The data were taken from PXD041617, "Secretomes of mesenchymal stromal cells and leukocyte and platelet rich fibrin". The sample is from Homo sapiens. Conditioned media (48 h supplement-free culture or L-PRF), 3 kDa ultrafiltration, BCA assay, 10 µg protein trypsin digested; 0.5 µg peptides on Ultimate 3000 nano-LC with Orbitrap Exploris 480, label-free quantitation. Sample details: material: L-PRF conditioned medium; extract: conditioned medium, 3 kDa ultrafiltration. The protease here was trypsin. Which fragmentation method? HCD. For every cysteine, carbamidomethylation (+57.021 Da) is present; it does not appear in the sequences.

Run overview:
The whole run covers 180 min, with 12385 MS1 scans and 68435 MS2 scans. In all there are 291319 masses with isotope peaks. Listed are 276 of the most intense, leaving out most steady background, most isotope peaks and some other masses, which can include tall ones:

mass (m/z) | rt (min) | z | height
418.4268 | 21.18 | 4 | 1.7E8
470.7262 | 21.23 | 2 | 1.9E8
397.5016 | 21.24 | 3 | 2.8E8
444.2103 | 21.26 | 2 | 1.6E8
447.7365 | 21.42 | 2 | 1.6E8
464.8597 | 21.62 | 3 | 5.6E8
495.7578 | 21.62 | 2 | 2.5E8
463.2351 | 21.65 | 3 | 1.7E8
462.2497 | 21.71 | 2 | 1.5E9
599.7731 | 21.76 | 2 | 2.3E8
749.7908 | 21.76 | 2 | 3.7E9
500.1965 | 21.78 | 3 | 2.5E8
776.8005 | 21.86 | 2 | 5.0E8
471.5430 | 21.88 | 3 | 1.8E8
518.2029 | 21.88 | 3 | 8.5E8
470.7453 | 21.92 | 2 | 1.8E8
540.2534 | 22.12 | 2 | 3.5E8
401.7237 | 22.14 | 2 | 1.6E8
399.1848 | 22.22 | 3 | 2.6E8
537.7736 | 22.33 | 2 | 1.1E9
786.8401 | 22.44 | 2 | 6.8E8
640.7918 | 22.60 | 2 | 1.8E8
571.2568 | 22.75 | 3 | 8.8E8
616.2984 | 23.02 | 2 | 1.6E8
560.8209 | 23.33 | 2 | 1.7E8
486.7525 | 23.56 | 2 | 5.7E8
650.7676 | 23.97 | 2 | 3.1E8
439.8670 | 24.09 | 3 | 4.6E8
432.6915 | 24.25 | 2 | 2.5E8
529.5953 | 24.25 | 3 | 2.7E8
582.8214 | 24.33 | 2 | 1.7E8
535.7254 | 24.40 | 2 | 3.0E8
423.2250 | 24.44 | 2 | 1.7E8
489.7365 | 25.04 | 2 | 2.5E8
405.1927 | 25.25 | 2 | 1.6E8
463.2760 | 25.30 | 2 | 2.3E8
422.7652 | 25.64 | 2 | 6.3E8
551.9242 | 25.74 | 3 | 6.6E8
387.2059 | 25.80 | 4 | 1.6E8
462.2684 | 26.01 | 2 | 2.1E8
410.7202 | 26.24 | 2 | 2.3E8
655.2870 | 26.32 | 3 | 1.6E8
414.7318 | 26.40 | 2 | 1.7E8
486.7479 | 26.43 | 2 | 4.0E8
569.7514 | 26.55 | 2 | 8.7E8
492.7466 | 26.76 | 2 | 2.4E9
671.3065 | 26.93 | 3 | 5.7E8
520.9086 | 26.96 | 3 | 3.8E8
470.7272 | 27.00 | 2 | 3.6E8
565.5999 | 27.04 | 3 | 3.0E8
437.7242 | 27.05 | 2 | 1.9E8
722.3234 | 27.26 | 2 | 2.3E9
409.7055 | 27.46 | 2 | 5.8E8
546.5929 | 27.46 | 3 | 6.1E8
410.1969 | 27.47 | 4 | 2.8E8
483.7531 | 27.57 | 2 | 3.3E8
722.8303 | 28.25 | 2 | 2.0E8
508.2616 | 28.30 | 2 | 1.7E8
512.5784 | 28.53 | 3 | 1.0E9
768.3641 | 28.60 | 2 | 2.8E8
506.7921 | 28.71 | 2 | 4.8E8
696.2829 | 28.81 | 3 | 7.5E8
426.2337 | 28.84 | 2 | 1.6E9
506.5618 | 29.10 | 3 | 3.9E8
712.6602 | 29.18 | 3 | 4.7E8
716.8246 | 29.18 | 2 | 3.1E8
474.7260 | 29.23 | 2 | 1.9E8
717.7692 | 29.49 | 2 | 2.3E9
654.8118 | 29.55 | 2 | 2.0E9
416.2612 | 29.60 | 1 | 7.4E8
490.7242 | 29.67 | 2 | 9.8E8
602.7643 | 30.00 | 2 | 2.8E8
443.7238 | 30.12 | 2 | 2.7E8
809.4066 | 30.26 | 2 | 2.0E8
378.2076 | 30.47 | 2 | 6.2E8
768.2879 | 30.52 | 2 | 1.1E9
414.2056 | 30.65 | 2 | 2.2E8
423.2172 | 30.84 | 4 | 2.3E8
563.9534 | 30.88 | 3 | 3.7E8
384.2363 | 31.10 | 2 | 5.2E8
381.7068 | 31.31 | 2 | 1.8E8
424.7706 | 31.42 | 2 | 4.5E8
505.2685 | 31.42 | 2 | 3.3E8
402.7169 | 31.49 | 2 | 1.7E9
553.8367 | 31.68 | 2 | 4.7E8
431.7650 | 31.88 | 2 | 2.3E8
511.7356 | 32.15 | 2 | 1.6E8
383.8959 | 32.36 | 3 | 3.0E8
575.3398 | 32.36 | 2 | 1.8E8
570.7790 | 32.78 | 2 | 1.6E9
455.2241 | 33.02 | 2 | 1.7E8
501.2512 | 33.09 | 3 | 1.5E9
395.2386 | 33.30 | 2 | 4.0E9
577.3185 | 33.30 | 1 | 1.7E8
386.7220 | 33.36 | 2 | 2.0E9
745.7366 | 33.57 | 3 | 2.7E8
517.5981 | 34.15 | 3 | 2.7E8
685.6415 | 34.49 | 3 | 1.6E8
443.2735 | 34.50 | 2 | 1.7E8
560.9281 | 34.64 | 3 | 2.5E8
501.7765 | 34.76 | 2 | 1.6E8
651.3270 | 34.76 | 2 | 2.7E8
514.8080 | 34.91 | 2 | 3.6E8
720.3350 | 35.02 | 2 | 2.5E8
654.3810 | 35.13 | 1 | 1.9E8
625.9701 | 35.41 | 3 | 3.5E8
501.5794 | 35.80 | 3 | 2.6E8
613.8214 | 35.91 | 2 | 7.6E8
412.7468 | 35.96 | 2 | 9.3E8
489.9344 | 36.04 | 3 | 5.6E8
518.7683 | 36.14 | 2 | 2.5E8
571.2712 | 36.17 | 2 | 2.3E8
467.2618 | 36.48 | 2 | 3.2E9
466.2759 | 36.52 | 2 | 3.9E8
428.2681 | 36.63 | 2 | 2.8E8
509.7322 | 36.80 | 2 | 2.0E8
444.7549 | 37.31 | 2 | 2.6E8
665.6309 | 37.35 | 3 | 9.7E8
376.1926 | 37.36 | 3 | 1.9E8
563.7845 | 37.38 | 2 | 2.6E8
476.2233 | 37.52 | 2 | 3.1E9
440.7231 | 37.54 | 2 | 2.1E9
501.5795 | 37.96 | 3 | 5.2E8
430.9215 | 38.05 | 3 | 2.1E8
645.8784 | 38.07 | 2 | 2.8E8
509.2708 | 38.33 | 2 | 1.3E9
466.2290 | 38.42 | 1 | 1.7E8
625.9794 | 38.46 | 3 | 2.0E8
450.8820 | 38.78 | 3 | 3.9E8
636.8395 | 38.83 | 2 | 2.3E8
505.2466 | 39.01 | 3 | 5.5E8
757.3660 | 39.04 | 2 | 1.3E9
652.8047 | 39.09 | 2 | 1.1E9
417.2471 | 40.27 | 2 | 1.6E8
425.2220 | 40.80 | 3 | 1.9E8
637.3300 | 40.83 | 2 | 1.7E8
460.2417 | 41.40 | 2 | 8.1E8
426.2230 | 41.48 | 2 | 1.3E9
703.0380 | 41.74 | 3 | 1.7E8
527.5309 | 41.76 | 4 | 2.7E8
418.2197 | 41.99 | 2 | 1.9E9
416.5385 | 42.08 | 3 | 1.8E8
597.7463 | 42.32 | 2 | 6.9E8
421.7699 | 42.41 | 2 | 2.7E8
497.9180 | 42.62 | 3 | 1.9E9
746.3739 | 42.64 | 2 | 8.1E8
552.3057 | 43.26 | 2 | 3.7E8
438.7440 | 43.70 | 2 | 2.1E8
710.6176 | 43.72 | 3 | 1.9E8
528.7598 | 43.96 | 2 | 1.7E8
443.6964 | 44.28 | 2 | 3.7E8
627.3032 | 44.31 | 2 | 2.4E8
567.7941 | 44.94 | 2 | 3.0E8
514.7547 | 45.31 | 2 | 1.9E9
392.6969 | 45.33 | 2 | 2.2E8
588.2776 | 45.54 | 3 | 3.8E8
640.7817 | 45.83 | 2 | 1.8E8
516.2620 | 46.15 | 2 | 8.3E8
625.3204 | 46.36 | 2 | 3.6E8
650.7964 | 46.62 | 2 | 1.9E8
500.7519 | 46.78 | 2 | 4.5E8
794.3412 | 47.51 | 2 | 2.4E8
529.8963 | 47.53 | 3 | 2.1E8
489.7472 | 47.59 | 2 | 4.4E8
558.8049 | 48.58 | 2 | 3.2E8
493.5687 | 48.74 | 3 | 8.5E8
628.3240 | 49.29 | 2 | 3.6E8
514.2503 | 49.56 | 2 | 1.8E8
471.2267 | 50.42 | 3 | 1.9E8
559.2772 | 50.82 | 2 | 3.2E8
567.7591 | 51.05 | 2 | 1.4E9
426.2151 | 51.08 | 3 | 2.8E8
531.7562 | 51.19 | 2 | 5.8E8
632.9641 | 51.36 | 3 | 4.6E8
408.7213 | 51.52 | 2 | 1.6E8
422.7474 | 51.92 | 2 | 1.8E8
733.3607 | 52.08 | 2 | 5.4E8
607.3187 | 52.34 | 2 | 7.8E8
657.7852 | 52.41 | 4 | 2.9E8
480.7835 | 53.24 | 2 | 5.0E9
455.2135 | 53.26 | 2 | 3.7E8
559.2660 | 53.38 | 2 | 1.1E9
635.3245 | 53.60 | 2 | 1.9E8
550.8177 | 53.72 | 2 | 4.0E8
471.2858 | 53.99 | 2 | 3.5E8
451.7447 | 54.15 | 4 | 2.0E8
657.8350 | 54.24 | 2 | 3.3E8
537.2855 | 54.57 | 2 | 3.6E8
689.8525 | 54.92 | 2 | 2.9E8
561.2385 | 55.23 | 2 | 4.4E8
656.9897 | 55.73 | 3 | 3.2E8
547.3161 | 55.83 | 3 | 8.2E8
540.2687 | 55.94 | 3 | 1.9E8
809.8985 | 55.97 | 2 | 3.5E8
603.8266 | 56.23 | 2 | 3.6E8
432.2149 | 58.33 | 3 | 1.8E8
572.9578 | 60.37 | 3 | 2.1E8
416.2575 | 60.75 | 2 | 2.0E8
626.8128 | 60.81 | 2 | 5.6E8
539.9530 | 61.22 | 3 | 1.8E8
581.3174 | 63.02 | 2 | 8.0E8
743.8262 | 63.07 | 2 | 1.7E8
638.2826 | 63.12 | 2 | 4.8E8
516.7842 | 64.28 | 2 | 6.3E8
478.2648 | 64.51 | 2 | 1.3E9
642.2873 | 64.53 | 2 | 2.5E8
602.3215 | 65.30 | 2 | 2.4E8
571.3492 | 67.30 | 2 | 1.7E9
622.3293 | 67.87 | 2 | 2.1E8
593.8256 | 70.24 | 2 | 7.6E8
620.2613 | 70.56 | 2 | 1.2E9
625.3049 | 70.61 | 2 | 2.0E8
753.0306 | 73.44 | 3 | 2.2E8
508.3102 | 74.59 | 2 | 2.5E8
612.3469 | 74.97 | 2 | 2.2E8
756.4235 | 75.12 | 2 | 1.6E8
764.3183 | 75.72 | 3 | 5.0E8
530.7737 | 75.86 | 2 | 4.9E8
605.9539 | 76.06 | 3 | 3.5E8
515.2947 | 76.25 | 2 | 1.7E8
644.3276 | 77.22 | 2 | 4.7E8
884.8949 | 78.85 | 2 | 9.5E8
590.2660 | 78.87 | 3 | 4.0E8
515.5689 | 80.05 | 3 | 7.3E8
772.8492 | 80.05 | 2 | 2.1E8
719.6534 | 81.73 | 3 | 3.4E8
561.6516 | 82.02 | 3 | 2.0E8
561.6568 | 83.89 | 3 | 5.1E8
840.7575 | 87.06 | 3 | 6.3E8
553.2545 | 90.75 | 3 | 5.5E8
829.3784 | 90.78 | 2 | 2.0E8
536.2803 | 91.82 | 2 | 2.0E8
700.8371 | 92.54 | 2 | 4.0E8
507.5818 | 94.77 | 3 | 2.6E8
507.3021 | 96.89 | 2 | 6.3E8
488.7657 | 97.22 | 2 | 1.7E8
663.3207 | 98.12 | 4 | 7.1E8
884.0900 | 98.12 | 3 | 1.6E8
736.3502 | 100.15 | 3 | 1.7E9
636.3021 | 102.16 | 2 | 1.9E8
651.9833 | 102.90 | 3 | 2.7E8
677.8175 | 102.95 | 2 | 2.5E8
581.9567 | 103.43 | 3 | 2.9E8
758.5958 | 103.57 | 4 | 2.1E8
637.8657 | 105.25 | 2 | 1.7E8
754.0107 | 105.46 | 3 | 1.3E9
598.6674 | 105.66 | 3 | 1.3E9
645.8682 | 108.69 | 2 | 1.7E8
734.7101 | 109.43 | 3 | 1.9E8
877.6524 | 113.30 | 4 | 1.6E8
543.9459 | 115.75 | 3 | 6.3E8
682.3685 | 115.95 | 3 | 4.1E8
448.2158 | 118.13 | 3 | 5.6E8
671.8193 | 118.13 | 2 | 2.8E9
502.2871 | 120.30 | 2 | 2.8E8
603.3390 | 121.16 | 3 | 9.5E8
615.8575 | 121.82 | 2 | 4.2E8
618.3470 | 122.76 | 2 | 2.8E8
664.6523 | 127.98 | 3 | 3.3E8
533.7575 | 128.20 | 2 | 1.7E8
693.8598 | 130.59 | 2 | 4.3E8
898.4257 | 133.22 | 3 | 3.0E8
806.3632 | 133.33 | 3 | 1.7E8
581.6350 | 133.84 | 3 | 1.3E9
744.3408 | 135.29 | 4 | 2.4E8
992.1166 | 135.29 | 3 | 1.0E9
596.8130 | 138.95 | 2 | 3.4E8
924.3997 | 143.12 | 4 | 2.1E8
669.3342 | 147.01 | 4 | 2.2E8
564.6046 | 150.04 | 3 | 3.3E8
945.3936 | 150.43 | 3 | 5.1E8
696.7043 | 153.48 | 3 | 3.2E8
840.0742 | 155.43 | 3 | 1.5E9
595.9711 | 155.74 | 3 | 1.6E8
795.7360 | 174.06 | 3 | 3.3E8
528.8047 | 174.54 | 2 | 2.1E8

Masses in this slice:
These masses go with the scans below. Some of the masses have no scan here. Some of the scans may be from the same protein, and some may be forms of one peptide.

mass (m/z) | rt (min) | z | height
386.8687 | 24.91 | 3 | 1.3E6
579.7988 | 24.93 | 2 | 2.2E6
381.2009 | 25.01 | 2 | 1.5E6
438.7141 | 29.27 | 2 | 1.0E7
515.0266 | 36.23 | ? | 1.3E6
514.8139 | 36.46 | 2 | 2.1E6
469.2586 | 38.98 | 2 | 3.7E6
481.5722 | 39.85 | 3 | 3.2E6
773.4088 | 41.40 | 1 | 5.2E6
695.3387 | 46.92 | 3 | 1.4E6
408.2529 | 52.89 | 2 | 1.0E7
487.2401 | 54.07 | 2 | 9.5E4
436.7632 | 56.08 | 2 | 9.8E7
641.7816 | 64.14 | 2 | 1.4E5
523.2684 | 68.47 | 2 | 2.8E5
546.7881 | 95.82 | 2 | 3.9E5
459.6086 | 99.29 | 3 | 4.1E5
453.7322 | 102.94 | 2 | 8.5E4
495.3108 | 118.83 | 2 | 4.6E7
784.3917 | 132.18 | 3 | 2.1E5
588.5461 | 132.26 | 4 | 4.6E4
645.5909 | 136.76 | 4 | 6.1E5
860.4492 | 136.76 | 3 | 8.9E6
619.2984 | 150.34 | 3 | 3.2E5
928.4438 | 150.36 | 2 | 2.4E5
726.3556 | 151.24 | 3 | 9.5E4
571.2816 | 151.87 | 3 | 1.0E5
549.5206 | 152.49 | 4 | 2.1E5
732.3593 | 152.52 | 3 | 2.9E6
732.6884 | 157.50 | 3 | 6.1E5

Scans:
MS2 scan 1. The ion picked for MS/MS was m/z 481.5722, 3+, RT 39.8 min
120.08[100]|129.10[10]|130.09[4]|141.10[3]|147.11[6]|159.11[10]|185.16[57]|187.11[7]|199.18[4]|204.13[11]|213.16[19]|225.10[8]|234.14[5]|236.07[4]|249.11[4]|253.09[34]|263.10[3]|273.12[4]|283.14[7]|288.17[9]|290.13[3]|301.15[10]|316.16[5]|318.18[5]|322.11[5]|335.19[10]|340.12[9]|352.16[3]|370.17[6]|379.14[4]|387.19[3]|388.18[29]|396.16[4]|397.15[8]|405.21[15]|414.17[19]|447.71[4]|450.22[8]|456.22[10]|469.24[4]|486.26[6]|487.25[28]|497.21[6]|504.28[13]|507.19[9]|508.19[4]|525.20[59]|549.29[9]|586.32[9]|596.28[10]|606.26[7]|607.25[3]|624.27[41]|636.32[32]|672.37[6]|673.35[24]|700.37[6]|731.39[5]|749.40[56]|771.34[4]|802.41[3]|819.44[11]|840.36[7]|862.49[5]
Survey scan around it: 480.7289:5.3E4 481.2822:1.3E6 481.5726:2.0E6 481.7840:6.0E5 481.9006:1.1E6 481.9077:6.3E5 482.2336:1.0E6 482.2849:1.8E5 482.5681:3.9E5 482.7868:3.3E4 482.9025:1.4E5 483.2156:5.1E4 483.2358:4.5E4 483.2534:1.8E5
Call: DHSGQVFS[-18.0106]VVSNGK (confidence 90%)
From: Thrombospondin-1 (THBS1, P07996)
Ions assigned:
- Imm-F, 120.08
- y1-H2O, 129.10
- y1-NH3, 130.09
- y1, 147.11
- y2-NH3, 187.11
- y2, 204.13
- a2, 225.10
- b2, 253.09
- b5^2+, 263.10
- internal SGQ, 273.12
- y3-NH3, 301.15
- internal VFS[-18.0106], 316.16
- y3, 318.18
- b3-H2O, 322.11
- b3, 340.12
- b4-H2O, 379.14
- y4-H2O, 387.19
- y4-NH3, 388.18
- b4, 397.15
- y4, 405.21
- y5-H2O, 486.26
- y5-NH3, 487.25
- a5, 497.21
- y5, 504.28
- b5-H2O, 507.19
- b5, 525.20
- y6-NH3, 586.32
- a6, 596.28
- b6-H2O, 606.26
- b6-NH3, 607.25
- b6, 624.27
- y7, 672.37
- b7, 771.34
- y8-NH3, 802.41
- y8, 819.44
- b8, 840.36

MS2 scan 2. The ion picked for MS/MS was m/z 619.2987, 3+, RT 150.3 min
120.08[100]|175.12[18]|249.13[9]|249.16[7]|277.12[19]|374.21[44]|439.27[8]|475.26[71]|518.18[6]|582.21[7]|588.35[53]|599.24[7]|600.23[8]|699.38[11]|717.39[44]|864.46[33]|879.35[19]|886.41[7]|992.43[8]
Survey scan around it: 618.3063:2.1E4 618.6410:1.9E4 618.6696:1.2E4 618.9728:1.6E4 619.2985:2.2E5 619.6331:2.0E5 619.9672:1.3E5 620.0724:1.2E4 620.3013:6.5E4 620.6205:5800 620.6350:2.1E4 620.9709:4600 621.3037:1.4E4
Call: SGGDNSVFDIFELTGAAR (confidence 90%)
From: Thrombospondin-1 (THBS1, P07996)
Ions assigned:
- Imm-F, 120.08
- y1, 175.12
- internal FE-CO, 249.13
- internal FE, 277.12
- y4, 374.21
- y5, 475.26
- b6, 518.18
- y6, 588.35
- b7-H2O, 599.24
- b7-NH3, 600.23
- y7-H2O, 699.38
- y7, 717.39
- y8, 864.46
- b9, 879.35
- b10, 992.43

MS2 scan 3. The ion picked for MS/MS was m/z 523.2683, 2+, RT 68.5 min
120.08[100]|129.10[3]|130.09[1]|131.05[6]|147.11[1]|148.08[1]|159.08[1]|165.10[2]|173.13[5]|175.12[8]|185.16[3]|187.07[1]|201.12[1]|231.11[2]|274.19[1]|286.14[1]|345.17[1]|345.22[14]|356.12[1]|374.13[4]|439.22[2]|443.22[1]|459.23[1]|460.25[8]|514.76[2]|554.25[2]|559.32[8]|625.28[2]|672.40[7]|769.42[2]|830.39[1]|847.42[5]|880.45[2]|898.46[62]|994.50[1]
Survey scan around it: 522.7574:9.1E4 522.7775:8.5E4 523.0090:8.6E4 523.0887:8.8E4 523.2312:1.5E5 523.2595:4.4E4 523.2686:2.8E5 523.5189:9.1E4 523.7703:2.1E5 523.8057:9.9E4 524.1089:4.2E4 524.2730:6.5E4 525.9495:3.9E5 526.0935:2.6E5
Call: FQ[-17.0265]DLVDAVR (confidence 75%); alternatively something unlisted (confidence 25%)
From: Thrombospondin-1 (THBS1, P07996), if the peptide is right
Ions assigned:
- Imm-F, 120.08
- internal DA-CO, 159.08
- y1, 175.12
- internal DA, 187.07
- a2, 231.11
- y2, 274.19
- internal VDA, 286.14
- y3, 345.22
- b3-H2O, 356.12
- b3, 374.13
- internal Q[-17.0265]DLV, 439.22
- y4, 460.25
- y5, 559.32
- y6, 672.40
- y7-H2O, 769.42
- y8-H2O, 880.45
- y8, 898.46

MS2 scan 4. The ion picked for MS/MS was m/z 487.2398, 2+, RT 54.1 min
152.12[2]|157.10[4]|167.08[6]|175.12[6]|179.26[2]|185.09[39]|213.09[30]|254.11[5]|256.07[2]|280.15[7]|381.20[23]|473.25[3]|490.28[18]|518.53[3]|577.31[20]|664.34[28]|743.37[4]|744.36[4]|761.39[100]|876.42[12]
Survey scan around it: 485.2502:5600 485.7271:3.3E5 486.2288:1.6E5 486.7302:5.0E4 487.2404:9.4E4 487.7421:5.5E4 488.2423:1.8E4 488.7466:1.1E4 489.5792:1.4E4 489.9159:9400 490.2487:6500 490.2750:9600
Call: PDPSSPAFR (confidence 99%)
From: Thrombospondin-1 (THBS1, P07996)
Ions assigned:
- y1, 175.12
- a2, 185.09
- b2, 213.09
- y5-H2O^2+, 280.15
- y7^2+, 381.20
- y4-NH3, 473.25
- y4, 490.28
- y5, 577.31
- y6, 664.34
- y7-H2O, 743.37
- y7-NH3, 744.36
- y7, 761.39
- y8, 876.42

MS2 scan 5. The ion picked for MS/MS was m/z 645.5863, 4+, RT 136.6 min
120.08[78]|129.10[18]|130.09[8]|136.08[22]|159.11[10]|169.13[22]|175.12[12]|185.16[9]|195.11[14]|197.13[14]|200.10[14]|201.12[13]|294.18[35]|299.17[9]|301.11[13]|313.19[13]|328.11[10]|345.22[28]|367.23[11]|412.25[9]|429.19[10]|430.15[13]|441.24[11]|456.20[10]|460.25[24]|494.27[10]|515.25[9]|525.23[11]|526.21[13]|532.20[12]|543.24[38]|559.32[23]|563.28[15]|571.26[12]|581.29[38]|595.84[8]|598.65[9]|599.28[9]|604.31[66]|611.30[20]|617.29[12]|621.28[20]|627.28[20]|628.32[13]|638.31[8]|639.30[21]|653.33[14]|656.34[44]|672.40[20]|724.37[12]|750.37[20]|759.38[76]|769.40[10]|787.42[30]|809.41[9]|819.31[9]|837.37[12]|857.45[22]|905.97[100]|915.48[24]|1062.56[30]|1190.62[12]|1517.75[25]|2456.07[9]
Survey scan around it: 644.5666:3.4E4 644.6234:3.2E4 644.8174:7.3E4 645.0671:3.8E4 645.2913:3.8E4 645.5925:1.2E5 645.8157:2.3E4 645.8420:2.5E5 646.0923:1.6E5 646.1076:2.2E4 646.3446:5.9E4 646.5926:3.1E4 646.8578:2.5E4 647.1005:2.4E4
Call: IEDANLIPPVPDDKFQDLVDAVR (confidence 99%)
From: Thrombospondin-1 (THBS1, P07996)
Ions assigned:
- Imm-F, 120.08
- internal PV-CO, 169.13
- y1, 175.12
- internal PP, 195.11
- internal PV, 197.13
- internal PPV, 294.18
- internal ANL, 299.17
- internal DAN, 301.11
- internal PDD, 328.11
- y3, 345.22
- internal ANLI, 412.25
- b4, 429.19
- internal EDAN, 430.15
- y4, 460.25
- b5-H2O, 525.23
- b5-NH3, 526.21
- b5, 543.24
- y5, 559.32
- y10^2+, 595.84
- y16^3+, 604.31
- internal PPVPDD, 621.28
- a6, 628.32
- b6-H2O, 638.31
- b6-NH3, 639.30
- y11^2+, 653.33
- b6, 656.34
- y6, 672.40
- y13-H2O^2+, 750.37
- b14^2+, 759.38
- b7, 769.40
- y7, 787.42
- y15^2+, 857.45
- y16^2+, 905.97
- y8, 915.48
- y9, 1062.56
- y13, 1517.75

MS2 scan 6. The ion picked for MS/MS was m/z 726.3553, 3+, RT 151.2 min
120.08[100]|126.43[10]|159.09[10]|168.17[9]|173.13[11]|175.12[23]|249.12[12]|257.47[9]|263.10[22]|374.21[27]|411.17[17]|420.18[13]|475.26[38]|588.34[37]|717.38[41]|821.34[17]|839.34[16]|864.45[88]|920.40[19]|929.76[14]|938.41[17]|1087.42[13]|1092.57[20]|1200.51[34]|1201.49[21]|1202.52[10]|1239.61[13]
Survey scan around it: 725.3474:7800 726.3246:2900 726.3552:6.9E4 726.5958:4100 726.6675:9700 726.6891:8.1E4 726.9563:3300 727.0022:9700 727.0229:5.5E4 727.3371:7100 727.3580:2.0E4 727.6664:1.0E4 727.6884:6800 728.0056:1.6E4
Call: IPESGGD[-18.0106]NSVFDIFELTGAAR (confidence 25%); alternatively IPESGGDNS[-18.0106]VFDIFELTGAAR (confidence 25%); alternatively IPES[-18.0106]GGDNSVFDIFELTGAAR (confidence 25%); alternatively IPE[-18.0106]SGGDNSVFDIFELTGAAR (confidence 15%)
From: Thrombospondin-1 (THBS1, P07996)
Ions assigned (top candidate):
- Imm-F, 120.08
- y1, 175.12
- y4, 374.21
- y5, 475.26
- y6, 588.34
- y7, 717.38
- b9-H2O, 821.34
- b9, 839.34
- y8, 864.45
- b10-H2O, 920.40
- b10, 938.41
- y10, 1092.57
- b12, 1200.51
- y11, 1239.61

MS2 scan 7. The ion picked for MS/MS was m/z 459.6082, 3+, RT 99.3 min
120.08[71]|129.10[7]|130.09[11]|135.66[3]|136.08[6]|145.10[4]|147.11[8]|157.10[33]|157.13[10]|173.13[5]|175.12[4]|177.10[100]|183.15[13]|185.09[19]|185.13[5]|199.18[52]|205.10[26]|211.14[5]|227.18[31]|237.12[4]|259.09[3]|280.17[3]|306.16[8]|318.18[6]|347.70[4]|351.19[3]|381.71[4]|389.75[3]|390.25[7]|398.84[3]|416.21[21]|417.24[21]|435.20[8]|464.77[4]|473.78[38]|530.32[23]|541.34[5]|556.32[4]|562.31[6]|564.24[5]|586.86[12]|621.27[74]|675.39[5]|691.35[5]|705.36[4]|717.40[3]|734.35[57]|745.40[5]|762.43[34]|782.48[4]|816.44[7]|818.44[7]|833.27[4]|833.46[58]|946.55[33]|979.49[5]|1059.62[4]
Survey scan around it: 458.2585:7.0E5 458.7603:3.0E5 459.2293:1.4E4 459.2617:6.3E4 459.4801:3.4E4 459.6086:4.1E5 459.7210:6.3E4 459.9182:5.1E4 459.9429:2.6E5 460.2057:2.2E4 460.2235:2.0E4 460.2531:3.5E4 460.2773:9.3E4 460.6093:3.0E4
Call: GFLLLASLRQMK (confidence 99%)
From: Thrombospondin-1 (THBS1, P07996)
Ions assigned:
- Imm-F, 120.08
- y1-H2O, 129.10
- y1-NH3, 130.09
- y1, 147.11
- internal LA-CO, 157.13
- a2, 177.10
- internal LA, 185.13
- internal LL-CO, 199.18
- b2, 205.10
- internal LL, 227.18
- b3, 318.18
- y6^2+, 381.71
- internal RQM, 416.21
- y7^2+, 417.24
- y8-H2O^2+, 464.77
- y8^2+, 473.78
- y9^2+, 530.32
- b10-H2O^2+, 541.34
- y4, 562.31
- y10^2+, 586.86
- y5, 675.39
- y6-NH3, 745.40
- y6, 762.43
- y7-NH3, 816.44
- y7, 833.46
- y8, 946.55
- y9, 1059.62

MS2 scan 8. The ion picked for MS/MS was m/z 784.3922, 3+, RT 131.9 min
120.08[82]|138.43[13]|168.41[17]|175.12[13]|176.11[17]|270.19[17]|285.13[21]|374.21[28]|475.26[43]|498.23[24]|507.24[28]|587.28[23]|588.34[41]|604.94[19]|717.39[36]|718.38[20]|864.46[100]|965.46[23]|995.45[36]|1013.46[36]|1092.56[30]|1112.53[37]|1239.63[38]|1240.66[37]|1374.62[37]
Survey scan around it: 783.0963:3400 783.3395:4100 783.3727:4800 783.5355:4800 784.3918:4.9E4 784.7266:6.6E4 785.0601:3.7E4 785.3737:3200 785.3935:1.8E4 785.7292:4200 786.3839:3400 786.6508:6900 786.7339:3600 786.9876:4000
Relative to scan 2, the neutral mass is about 495.28 Da heavier. The peaks in common include that scan's y1, y4, y5, y6, y7 and y8. Shifted by that mass: scan 2's b6 to 1013.46 (b10 here), b9 to 1374.62 (b13 here).
Call: RIPESGGDNSVFDIFELTGAAR (confidence 99%)
From: Thrombospondin-1 (THBS1, P07996)
Ions assigned:
- Imm-F, 120.08
- y1, 175.12
- b2, 270.19
- y4, 374.21
- y5, 475.26
- b10-H2O^2+, 498.23
- b10^2+, 507.24
- y6, 588.34
- y7, 717.39
- y8, 864.46
- b10-H2O, 995.45
- b10, 1013.46
- y10, 1092.56
- b11, 1112.53
- y11, 1239.63
- b13, 1374.62

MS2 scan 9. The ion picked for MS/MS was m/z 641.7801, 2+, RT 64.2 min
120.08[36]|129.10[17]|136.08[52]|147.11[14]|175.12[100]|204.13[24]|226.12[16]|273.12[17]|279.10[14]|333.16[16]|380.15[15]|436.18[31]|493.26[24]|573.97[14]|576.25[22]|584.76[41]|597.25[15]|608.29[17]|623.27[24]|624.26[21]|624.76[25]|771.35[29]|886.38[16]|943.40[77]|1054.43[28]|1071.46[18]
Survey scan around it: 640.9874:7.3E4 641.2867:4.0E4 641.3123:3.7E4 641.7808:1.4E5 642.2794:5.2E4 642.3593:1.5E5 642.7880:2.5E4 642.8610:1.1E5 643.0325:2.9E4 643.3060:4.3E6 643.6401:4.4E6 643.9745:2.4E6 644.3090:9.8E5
Call: NPQGDYDTSTGK (confidence 99%)
From: Complement C1q subcomponent subunit C (C1QC, P02747)
Ions assigned:
- y1-H2O, 129.10
- Imm-Y, 136.08
- y1, 147.11
- y2, 204.13
- internal PQ, 226.12
- internal DY, 279.10
- y5, 493.26
- y11-NH3^2+, 576.25
- y11^2+, 584.76
- y6, 608.29
- y7, 771.35
- y8, 886.38
- y9, 943.40
- y10-NH3, 1054.43
- y10, 1071.46

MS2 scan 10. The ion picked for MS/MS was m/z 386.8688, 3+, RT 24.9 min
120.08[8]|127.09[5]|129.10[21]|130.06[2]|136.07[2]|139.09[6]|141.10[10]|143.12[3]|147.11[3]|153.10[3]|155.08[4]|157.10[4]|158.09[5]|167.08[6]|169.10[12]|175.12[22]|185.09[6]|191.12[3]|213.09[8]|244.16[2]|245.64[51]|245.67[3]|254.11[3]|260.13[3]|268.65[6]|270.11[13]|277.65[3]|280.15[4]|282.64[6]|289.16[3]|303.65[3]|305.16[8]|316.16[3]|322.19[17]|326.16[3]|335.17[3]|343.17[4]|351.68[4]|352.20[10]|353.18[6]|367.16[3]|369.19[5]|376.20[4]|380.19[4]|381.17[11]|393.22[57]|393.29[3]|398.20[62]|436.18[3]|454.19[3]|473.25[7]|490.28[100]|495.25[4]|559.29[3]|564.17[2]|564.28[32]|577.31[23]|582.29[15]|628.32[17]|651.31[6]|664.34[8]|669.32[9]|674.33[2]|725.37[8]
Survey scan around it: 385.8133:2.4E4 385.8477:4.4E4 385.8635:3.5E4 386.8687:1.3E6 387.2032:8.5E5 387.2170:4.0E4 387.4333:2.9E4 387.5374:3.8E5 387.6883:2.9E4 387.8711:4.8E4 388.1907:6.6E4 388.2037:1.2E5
Relative to scan 4, this peptide measures about 185.12 Da heavier. Shared peaks include scan 4's y1, y4, y5 and y6. Moved by the same mass: that scan's b2 to 398.20 (b4 here).
Call: KGPDPSSPAFR (confidence 99%)
From: Thrombospondin-1 (THBS1, P07996)
Ions assigned:
- Imm-F, 120.08
- internal GP-CO, 127.09
- internal GP, 155.08
- internal PS-CO, 157.10
- y1-NH3, 158.09
- internal PS-H2O, 167.08
- b2-NH3, 169.10
- y1, 175.12
- internal PS, 185.09
- internal PD, 213.09
- y4^2+, 245.64
- internal GPD, 270.11
- y5-H2O^2+, 280.15
- b6-H2O^2+, 282.64
- y5^2+, 289.16
- y2-NH3, 305.16
- internal PAF, 316.16
- y2, 322.19
- b7-H2O^2+, 326.16
- internal GPDP, 367.16
- y3-NH3, 376.20
- b4-H2O, 380.19
- b4-NH3, 381.17
- y3, 393.22
- b4, 398.20
- y4-NH3, 473.25
- y4, 490.28
- b5, 495.25
- y5-H2O, 559.29
- b6-H2O, 564.28
- y5, 577.31
- b6, 582.29
- b7-H2O, 651.31
- y6, 664.34
- b7, 669.32

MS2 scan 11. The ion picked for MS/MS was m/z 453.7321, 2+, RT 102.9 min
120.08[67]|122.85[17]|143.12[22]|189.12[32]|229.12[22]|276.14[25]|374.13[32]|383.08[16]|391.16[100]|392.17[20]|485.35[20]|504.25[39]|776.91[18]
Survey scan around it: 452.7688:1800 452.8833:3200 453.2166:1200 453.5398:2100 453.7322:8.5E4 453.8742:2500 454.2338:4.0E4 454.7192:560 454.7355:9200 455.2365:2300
Call: FQDLVDAV (confidence 95%)
From: Thrombospondin-1 (THBS1, P07996)
Ions assigned:
- Imm-F, 120.08
- y2, 189.12
- internal DL, 229.12
- b2, 276.14
- b3-NH3, 374.13
- b3, 391.16
- b4, 504.25

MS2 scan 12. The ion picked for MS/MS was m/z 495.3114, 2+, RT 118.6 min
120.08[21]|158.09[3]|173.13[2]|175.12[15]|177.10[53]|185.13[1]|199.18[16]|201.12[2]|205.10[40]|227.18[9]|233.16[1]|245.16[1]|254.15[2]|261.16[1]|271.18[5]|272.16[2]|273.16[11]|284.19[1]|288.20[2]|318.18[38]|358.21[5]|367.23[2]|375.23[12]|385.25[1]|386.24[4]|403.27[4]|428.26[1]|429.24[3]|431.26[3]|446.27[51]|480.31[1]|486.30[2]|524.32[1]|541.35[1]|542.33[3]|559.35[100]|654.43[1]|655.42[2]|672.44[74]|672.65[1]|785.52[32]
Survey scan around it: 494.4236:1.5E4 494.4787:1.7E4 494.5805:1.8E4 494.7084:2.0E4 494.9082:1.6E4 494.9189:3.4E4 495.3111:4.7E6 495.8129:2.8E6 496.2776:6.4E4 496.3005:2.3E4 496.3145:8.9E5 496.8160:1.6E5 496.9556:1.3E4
Against scan 7, the neutral mass is about 387.19 Da lighter. Shared peaks include that scan's b2 and b3. Moved by the same mass: scan 7's y4 to 175.12 (y1 here), y5 to 288.20 (y2 here), y6 to 375.23 (y3 here), y7 to 446.27 (y4 here), y8 to 559.35 (y5 here).
Call: GFLLLASLR (confidence 99%)
From: Thrombospondin-1 (THBS1, P07996)
Ions assigned:
- Imm-F, 120.08
- y1-NH3, 158.09
- internal SL-CO, 173.13
- y1, 175.12
- a2, 177.10
- internal LA, 185.13
- internal LL-CO, 199.18
- internal SL, 201.12
- b2, 205.10
- internal LL, 227.18
- internal FL-CO, 233.16
- internal LAS-H2O, 254.15
- internal FL, 261.16
- y2-NH3, 271.18
- internal LAS, 272.16
- y2, 288.20
- b3, 318.18
- y3-NH3, 358.21
- y3, 375.23
- internal LLAS, 385.25
- a4, 403.27
- y4-H2O, 428.26
- y4-NH3, 429.24
- b4, 431.26
- y4, 446.27
- p-H2O^2+, 486.30
- y5-H2O, 541.35
- y5-NH3, 542.33
- y5, 559.35
- y6-H2O, 654.43
- y6, 672.44
- y7, 785.52

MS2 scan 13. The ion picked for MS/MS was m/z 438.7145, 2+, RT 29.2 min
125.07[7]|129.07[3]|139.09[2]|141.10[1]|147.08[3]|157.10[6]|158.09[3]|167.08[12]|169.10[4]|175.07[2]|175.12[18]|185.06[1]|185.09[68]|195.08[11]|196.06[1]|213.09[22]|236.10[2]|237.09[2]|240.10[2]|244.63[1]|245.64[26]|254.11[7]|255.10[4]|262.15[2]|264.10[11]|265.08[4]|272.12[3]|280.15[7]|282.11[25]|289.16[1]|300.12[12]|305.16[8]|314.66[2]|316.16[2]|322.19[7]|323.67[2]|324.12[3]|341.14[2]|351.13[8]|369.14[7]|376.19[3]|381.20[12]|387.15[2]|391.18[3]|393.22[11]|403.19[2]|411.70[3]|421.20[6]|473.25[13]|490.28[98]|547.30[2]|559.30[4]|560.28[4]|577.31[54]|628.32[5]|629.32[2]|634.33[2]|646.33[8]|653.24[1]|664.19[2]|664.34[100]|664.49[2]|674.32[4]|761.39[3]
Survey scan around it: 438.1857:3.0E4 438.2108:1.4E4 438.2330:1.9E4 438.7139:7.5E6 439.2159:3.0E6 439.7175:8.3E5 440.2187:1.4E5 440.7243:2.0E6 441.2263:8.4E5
Relative to scan 4, this peptide measures about 97.05 Da lighter. Recurring here: scan 4's y1, y4, y5, y6 and y7^2+.
Call: DPSSPAFR (confidence 99%)
From: Thrombospondin-1 (THBS1, P07996)
Ions assigned:
- internal PA-CO, 141.10
- internal SS-CO, 147.08
- y1-NH3, 158.09
- internal PA, 169.10
- internal SS, 175.07
- y1, 175.12
- a2, 185.09
- b2-H2O, 195.08
- b2, 213.09
- y4^2+, 245.64
- a3, 272.12
- y5-H2O^2+, 280.15
- b3-H2O, 282.11
- y5^2+, 289.16
- b3, 300.12
- y2-NH3, 305.16
- internal PAF, 316.16
- y2, 322.19
- y6-H2O^2+, 323.67
- b4-H2O, 369.14
- y3-NH3, 376.19
- y7^2+, 381.20
- b4, 387.15
- y3, 393.22
- y4-NH3, 473.25
- y4, 490.28
- y5-H2O, 559.30
- y5-NH3, 560.28
- y5, 577.31
- y6-H2O, 646.33
- y6, 664.34

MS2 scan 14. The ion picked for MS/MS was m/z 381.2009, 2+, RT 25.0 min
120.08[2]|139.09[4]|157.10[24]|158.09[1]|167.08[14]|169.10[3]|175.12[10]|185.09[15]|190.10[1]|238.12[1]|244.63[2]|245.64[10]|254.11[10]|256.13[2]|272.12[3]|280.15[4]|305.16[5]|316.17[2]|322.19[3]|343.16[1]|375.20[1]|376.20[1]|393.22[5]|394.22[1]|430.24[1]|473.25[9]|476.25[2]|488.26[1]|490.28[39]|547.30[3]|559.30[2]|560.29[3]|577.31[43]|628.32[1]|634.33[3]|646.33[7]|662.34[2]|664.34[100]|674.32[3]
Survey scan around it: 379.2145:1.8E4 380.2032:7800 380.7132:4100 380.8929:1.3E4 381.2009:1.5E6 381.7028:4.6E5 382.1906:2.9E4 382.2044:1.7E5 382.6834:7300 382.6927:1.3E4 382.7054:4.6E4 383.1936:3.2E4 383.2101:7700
Against scan 13, this peptide measures about 115.03 Da lighter. Shared peaks include that scan's y1, y2, y3, y4, y4^2+, y5 and y6. Moved by the same mass: scan 13's b3 to 185.09 (b2 here), b4 to 272.12 (b3 here).
Call: PSSPAFR (confidence 99%)
From: Thrombospondin-1 (THBS1, P07996)
Ions assigned:
- Imm-F, 120.08
- a2, 157.10
- y1-NH3, 158.09
- b2-H2O, 167.08
- internal PA, 169.10
- y1, 175.12
- b2, 185.09
- internal SPA-H2O, 238.12
- y4^2+, 245.64
- b3-H2O, 254.11
- internal SPA, 256.13
- b3, 272.12
- y5-H2O^2+, 280.15
- y2-NH3, 305.16
- internal PAF, 316.17
- y2, 322.19
- internal SSPA, 343.16
- y3-NH3, 376.20
- y3, 393.22
- y4-NH3, 473.25
- y4, 490.28
- y5-H2O, 559.30
- y5-NH3, 560.29
- y5, 577.31
- y6-H2O, 646.33
- y6, 664.34

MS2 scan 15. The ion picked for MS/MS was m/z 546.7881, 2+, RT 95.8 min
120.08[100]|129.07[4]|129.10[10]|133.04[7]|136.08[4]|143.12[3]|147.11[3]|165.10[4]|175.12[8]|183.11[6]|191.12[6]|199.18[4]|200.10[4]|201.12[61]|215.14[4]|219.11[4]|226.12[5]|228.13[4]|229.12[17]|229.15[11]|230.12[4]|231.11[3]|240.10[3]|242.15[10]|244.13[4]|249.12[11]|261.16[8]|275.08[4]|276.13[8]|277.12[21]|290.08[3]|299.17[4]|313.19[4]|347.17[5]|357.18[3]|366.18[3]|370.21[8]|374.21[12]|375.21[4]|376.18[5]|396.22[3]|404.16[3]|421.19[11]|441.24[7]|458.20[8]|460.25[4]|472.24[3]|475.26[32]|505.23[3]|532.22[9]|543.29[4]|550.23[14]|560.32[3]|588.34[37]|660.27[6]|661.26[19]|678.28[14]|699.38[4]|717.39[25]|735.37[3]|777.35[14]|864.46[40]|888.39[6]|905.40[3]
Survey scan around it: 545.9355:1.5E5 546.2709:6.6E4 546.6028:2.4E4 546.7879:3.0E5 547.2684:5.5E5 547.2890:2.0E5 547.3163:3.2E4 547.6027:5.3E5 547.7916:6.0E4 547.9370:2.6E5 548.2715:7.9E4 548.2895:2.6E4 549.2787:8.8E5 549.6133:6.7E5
Relative to scan 2, this peptide measures about 763.31 Da lighter. The peaks in common include that scan's y1, y4, y5, y6, y7 and y8. Moved by the same mass: scan 2's b10 to 229.12 (b2 here).
Call: DIFELTGAAR (confidence 99%)
From: Thrombospondin-1 (THBS1, P07996)
Ions assigned:
- Imm-F, 120.08
- internal GA, 129.07
- y1, 175.12
- internal GAA, 200.10
- a2, 201.12
- internal LT, 215.14
- b2, 229.12
- internal FE-CO, 249.12
- internal FE, 277.12
- y4-NH3, 357.18
- y4, 374.21
- b3, 376.18
- y5, 475.26
- b4, 505.23
- y6, 588.34
- y7-H2O, 699.38
- y7, 717.39
- y8, 864.46

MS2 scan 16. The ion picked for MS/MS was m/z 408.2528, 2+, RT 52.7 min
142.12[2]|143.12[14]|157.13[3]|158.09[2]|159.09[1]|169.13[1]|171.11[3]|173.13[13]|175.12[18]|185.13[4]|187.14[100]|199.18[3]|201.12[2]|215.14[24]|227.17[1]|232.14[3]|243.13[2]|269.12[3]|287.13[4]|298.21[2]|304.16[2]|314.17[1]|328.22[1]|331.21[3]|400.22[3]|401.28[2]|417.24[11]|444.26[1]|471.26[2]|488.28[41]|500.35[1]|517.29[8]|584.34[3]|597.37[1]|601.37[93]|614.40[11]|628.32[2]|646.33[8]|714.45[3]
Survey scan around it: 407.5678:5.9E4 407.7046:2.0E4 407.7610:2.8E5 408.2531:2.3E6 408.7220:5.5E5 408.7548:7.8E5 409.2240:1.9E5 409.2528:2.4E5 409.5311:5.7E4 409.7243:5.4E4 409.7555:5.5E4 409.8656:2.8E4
Call: TLLALER (confidence 99%)
From: Thrombospondin-1 (THBS1, P07996)
Ions assigned:
- internal LA-CO, 157.13
- y1-NH3, 158.09
- y1, 175.12
- internal LA, 185.13
- a2, 187.14
- internal LL-CO, 199.18
- b2, 215.14
- internal LL, 227.17
- internal LE, 243.13
- y2-NH3, 287.13
- internal LLA, 298.21
- y2, 304.16
- b3, 328.22
- y3-NH3, 400.22
- y3, 417.24
- y4-NH3, 471.26
- y4, 488.28
- y5-NH3, 584.34
- y5, 601.37
- y6, 714.45

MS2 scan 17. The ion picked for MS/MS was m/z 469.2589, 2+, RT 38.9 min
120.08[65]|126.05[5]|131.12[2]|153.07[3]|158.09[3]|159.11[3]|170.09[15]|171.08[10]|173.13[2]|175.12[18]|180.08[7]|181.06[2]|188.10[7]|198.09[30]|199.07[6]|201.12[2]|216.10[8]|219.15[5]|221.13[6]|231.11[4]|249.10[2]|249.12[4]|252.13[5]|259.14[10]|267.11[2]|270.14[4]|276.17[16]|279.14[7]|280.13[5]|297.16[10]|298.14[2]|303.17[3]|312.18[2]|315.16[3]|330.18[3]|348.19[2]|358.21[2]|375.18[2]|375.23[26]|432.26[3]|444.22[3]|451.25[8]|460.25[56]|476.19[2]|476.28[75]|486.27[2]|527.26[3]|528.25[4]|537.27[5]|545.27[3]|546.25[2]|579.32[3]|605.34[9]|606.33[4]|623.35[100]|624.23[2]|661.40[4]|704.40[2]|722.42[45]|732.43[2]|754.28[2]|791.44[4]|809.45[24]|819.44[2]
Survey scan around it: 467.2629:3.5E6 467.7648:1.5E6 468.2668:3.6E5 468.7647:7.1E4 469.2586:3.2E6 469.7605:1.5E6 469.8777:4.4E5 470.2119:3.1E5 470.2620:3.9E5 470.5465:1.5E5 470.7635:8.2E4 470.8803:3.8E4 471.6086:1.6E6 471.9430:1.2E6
Call: QSVFTVTR (confidence 99%)
From: Complement C1q subcomponent subunit C (C1QC, P02747)
Ions assigned:
- Imm-F, 120.08
- y1-NH3, 158.09
- internal TV-CO, 173.13
- y1, 175.12
- a2, 188.10
- b2-H2O, 198.09
- b2-NH3, 199.07
- internal TV, 201.12
- b2, 216.10
- internal FT-CO, 221.13
- internal FT-H2O, 231.11
- internal FT, 249.12
- y2-NH3, 259.14
- y2, 276.17
- b3-H2O, 297.16
- b3-NH3, 298.14
- y5-H2O^2+, 303.17
- y5^2+, 312.18
- b3, 315.16
- internal VFT-H2O, 330.18
- internal VFT, 348.19
- y3-NH3, 358.21
- y3, 375.23
- b4-H2O, 444.22
- p-H2O^2+, 460.25
- y4, 476.28
- b5-H2O, 545.27
- b5-NH3, 546.25
- y5-H2O, 605.34
- y5-NH3, 606.33
- y5, 623.35
- y6-H2O, 704.40
- y6, 722.42
- y7-H2O, 791.44
- y7, 809.45

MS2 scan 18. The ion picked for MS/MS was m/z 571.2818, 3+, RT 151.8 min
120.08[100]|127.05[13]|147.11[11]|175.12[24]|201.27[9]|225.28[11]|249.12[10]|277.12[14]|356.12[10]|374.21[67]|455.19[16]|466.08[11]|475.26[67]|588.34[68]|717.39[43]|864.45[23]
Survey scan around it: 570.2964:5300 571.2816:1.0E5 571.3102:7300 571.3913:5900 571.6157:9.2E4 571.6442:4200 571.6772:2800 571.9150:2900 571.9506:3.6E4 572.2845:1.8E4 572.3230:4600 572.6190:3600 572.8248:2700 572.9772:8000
Relative to scan 2, this peptide measures about 144.05 Da lighter. The peaks in common include that scan's y1, y4, y5, y6, y7 and y8.
Call: GDNSVFDIFELTGAAR (confidence 90%)
From: Thrombospondin-1 (THBS1, P07996)
Ions assigned:
- Imm-F, 120.08
- y1, 175.12
- internal FE-CO, 249.12
- internal FE, 277.12
- b4-H2O, 356.12
- y4, 374.21
- b5-H2O, 455.19
- y5, 475.26
- y6, 588.34
- y7, 717.39
- y8, 864.45

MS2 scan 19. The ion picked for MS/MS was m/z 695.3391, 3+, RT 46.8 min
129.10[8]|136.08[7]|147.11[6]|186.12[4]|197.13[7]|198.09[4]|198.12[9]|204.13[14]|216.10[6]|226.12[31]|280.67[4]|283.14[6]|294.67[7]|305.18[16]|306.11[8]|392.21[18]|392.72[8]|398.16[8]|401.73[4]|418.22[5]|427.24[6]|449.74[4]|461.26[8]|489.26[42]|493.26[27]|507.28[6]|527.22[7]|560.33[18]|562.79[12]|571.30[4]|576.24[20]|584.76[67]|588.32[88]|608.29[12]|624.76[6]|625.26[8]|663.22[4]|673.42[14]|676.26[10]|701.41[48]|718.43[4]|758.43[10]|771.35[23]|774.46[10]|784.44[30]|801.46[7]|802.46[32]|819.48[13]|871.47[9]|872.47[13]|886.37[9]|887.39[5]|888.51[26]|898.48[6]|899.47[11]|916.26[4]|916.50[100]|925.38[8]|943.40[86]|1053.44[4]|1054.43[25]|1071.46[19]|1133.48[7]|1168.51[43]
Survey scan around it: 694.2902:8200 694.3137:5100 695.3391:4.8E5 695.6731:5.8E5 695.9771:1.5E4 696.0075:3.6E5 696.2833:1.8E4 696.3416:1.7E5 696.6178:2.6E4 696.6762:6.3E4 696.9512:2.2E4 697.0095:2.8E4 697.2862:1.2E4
Compared with scan 9, this peptide measures about 801.45 Da heavier. Recurring here: scan 9's y2, y5, y6, y7, y8, y9, y10 and y11^2+.
Call: RFNAVLTNPQGDYDTSTGK (confidence 99%)
From: Complement C1q subcomponent subunit C (C1QC, P02747)
Ions assigned:
- y1-H2O, 129.10
- Imm-Y, 136.08
- y1, 147.11
- y2-H2O, 186.12
- internal TN-H2O, 198.09
- internal PQ-CO, 198.12
- y2, 204.13
- internal TN, 216.10
- internal PQ, 226.12
- internal PQG, 283.14
- b5^2+, 294.67
- y3, 305.18
- y4, 392.21
- b7-H2O^2+, 392.72
- internal PQGD, 398.16
- b7^2+, 401.73
- b3, 418.22
- b8-H2O^2+, 449.74
- a4, 461.26
- b4, 489.26
- y5, 493.26
- b9^2+, 507.28
- y10-H2O^2+, 527.22
- a5, 560.33
- b10-NH3^2+, 562.79
- y11-NH3^2+, 576.24
- y11^2+, 584.76
- b5, 588.32
- y6, 608.29
- a6, 673.42
- internal PQGDYD, 676.26
- b6, 701.41
- y7, 771.35
- a7, 774.46
- b7-H2O, 784.44
- b7, 802.46
- y8, 886.37
- a8, 888.51
- b8-H2O, 898.48
- b8-NH3, 899.47
- b8, 916.50
- y9-H2O, 925.38
- y9, 943.40
- y10-NH3, 1054.43
- y10, 1071.46
- y11, 1168.51

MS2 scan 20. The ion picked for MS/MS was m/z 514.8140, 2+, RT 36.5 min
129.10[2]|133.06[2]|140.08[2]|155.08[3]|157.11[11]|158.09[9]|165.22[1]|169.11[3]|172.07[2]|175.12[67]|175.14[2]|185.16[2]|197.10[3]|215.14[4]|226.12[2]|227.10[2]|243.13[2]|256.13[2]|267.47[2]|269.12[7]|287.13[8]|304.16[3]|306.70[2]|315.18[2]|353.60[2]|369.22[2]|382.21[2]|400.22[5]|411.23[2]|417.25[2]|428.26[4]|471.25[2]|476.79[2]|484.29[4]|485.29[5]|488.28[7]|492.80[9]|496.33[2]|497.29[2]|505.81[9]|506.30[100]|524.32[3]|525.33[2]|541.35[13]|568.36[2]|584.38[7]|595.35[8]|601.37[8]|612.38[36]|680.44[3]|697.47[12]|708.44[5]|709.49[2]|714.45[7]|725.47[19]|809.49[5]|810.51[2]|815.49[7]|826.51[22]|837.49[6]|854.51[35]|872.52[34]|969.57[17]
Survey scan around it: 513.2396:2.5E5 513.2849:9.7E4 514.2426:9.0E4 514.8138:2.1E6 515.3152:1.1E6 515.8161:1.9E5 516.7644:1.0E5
Compared with scan 16, this peptide measures about 213.12 Da heavier. The peaks in common include that scan's y1, y2, y3, y4, y5 and y6. Shifted by that mass: that scan's b2 to 428.26 (b4 here), b3 to 541.35 (b5 here).
Call: RGTLLALER (confidence 99%)
From: Thrombospondin-1 (THBS1, P07996)
Ions assigned:
- y1-H2O, 157.11
- y1-NH3, 158.09
- y1, 175.12
- b2-NH3, 197.10
- internal TL, 215.14
- internal LE, 243.13
- y2-NH3, 287.13
- y2, 304.16
- b6^2+, 306.70
- b3, 315.18
- y3-NH3, 400.22
- b4-NH3, 411.23
- y3, 417.25
- b4, 428.26
- y4-NH3, 471.25
- y4, 488.28
- p-H2O^2+, 505.81
- p-NH3^2+, 506.30
- b5-NH3, 524.32
- b5, 541.35
- a6, 584.38
- b6-NH3, 595.35
- y5, 601.37
- b6, 612.38
- a7, 697.47
- b7-NH3, 708.44
- y6, 714.45
- b7, 725.47
- y7, 815.49
- a8, 826.51
- b8-NH3, 837.49
- b8, 854.51
- y8, 872.52

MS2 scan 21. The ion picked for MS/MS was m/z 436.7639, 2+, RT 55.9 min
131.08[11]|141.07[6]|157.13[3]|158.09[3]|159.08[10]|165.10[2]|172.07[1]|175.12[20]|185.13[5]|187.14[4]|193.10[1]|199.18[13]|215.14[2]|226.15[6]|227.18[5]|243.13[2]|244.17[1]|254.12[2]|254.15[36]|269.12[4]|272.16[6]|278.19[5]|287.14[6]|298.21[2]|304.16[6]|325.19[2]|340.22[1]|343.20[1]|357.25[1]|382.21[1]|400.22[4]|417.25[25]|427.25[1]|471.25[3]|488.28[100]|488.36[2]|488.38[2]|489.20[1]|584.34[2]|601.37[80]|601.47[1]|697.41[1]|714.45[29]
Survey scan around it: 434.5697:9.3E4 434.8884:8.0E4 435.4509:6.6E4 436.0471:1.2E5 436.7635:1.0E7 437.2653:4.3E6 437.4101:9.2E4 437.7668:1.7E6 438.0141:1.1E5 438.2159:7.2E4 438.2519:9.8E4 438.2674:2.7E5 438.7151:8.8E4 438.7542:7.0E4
Relative to scan 16, the neutral mass is about 57.02 Da heavier. The peaks in common include that scan's y1, y2, y3, y4, y5 and y6. Moved by the same mass: that scan's b2 to 272.16 (b3 here).
Call: GTLLALER (confidence 99%)
From: Thrombospondin-1 (THBS1, P07996)
Ions assigned:
- a2, 131.08
- b2-H2O, 141.07
- internal LA-CO, 157.13
- y1-NH3, 158.09
- b2, 159.08
- y1, 175.12
- internal LA, 185.13
- internal TL-CO, 187.14
- internal LL-CO, 199.18
- internal TL, 215.14
- internal LL, 227.18
- internal LE, 243.13
- a3, 244.17
- b3-H2O, 254.15
- b3, 272.16
- y2-NH3, 287.14
- internal LLA, 298.21
- y2, 304.16
- y3-NH3, 400.22
- y3, 417.25
- y4-NH3, 471.25
- y4, 488.28
- y5-NH3, 584.34
- y5, 601.37
- y6, 714.45

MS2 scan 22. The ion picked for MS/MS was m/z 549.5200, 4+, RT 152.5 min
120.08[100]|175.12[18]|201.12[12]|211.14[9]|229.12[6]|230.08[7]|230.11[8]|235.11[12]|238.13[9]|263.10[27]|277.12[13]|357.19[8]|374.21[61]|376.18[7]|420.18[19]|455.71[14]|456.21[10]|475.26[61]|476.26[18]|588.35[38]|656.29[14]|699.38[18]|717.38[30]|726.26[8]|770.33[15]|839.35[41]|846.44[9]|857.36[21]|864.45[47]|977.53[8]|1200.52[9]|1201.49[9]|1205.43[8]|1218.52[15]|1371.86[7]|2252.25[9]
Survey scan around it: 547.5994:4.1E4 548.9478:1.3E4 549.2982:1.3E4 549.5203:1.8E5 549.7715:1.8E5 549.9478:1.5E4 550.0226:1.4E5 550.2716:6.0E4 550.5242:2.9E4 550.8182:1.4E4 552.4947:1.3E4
Relative to scan 8, the neutral mass is about 156.10 Da lighter. The peaks in common include that scan's y1, y4, y5, y6, y7 and y8. Moved by the same mass: that scan's b10 to 857.36 (b9 here), b13 to 1218.52 (b12 here).
Call: IPESGGDNSVFDIFELTGAAR (confidence 99%)
From: Thrombospondin-1 (THBS1, P07996)
Ions assigned:
- Imm-F, 120.08
- y1, 175.12
- b2, 211.14
- internal TGA, 230.11
- internal FD-CO, 235.11
- y5^2+, 238.13
- internal FD, 263.10
- internal FE, 277.12
- y4-NH3, 357.19
- y4, 374.21
- internal FDI, 376.18
- y5, 475.26
- y6, 588.35
- b7, 656.29
- y7-H2O, 699.38
- y7, 717.38
- b8, 770.33
- b9-H2O, 839.35
- y8-H2O, 846.44
- b9, 857.36
- y8, 864.45
- y9, 977.53
- b12-H2O, 1200.52
- b12-NH3, 1201.49
- b12, 1218.52

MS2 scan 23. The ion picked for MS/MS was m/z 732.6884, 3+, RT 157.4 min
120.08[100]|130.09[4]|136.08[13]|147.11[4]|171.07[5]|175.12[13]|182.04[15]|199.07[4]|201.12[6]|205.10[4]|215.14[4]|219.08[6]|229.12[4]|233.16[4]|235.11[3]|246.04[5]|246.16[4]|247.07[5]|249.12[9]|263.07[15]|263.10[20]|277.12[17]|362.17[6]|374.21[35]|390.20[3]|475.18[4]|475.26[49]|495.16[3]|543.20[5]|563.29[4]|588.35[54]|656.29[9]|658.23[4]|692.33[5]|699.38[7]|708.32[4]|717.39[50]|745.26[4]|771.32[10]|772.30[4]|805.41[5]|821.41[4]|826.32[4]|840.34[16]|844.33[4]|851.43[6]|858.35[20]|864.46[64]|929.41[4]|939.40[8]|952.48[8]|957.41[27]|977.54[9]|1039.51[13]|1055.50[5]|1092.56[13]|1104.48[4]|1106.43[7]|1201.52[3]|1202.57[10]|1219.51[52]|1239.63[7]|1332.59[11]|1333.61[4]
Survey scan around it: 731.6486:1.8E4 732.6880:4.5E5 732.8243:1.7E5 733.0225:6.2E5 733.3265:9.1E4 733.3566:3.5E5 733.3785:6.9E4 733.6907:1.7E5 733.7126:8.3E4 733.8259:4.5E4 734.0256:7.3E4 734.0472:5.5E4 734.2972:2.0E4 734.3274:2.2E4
Against scan 22, the neutral mass is about 0.99 Da heavier. Shared peaks include scan 22's b7, y1, y4, y5, y6, y7, y8 and y9. Moved by the same mass: that scan's b8 to 771.32, b9 to 858.35, b12 to 1219.51.
Call: IPESGGDN[+0.9840]SVFDIFELTGAAR (confidence 95%)
From: Thrombospondin-1 (THBS1, P07996)
Ions assigned:
- Imm-F, 120.08
- y1, 175.12
- internal LT, 215.14
- internal FD-CO, 235.11
- y2, 246.16
- internal FE-CO, 249.12
- internal FD, 263.10
- internal FE, 277.12
- internal VFD, 362.17
- y4, 374.21
- internal IFE, 390.20
- y5, 475.26
- internal PESGGD, 543.20
- y6, 588.35
- b7, 656.29
- y7-H2O, 699.38
- y7, 717.39
- b8, 771.32
- b9-H2O, 840.34
- b9, 858.35
- y8, 864.46
- b10-H2O, 939.40
- b10, 957.41
- y9, 977.54
- y10, 1092.56
- b11, 1104.48
- b12, 1219.51
- y11, 1239.63
- b13, 1332.59

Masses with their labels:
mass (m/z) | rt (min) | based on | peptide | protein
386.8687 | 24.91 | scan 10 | KGPDPSSPAFR | THBS1
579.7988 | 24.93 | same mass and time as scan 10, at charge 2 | KGPDPSSPAFR | THBS1
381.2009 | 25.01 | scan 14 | PSSPAFR | THBS1
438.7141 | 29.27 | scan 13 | DPSSPAFR | THBS1
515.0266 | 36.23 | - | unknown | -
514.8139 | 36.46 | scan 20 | RGTLLALER | THBS1
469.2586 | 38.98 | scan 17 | QSVFTVTR | C1QC
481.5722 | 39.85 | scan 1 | DHSGQVFS[-18.0106]VVSNGK | THBS1
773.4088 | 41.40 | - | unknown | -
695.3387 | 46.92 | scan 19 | RFNAVLTNPQGDYDTSTGK | C1QC
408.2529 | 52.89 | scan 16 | TLLALER | THBS1
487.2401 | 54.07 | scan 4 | PDPSSPAFR | THBS1
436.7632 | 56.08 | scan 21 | GTLLALER | THBS1
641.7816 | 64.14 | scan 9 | NPQGDYDTSTGK | C1QC
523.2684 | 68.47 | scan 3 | FQ[-17.0265]DLVDAVR (uncertain) | THBS1, if the peptide is right
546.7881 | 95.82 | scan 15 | DIFELTGAAR | THBS1
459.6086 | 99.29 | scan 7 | GFLLLASLRQMK | THBS1
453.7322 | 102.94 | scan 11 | FQDLVDAV | THBS1
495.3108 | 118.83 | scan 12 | GFLLLASLR | THBS1
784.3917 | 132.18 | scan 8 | RIPESGGDNSVFDIFELTGAAR | THBS1
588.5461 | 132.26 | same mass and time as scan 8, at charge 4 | RIPESGGDNSVFDIFELTGAAR | THBS1
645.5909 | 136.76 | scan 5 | IEDANLIPPVPDDKFQDLVDAVR | THBS1
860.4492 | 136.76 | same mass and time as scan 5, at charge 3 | IEDANLIPPVPDDKFQDLVDAVR | THBS1
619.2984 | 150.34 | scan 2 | SGGDNSVFDIFELTGAAR | THBS1
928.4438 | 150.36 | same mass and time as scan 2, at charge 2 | SGGDNSVFDIFELTGAAR | THBS1
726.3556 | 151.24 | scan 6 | IPESGGD[-18.0106]NSVFDIFELTGAAR (site uncertain) | THBS1
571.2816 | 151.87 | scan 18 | GDNSVFDIFELTGAAR | THBS1
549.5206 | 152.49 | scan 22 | IPESGGDNSVFDIFELTGAAR | THBS1
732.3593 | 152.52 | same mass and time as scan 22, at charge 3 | IPESGGDNSVFDIFELTGAAR | THBS1
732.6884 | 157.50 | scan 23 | IPESGGDN[+0.9840]SVFDIFELTGAAR | THBS1

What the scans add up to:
- Scans 1, 2, 4, 5, 6, 7, 8, 10, 11, 12, 13, 14, 15, 16, 18, 20, 21, 22 and 23: 17 peptides of Thrombospondin-1 (THBS1, P07996). These scans cover residues 20-41, 50-83, 87-98, 101-109 and 111-124 of its 1170 residues. Scan 3 may belong here too.
- Scans 9, 17 and 19: 3 peptides of Complement C1q subcomponent subunit C (C1QC, P02747). These scans cover residues 119-126 and 139-157 of its 245 residues.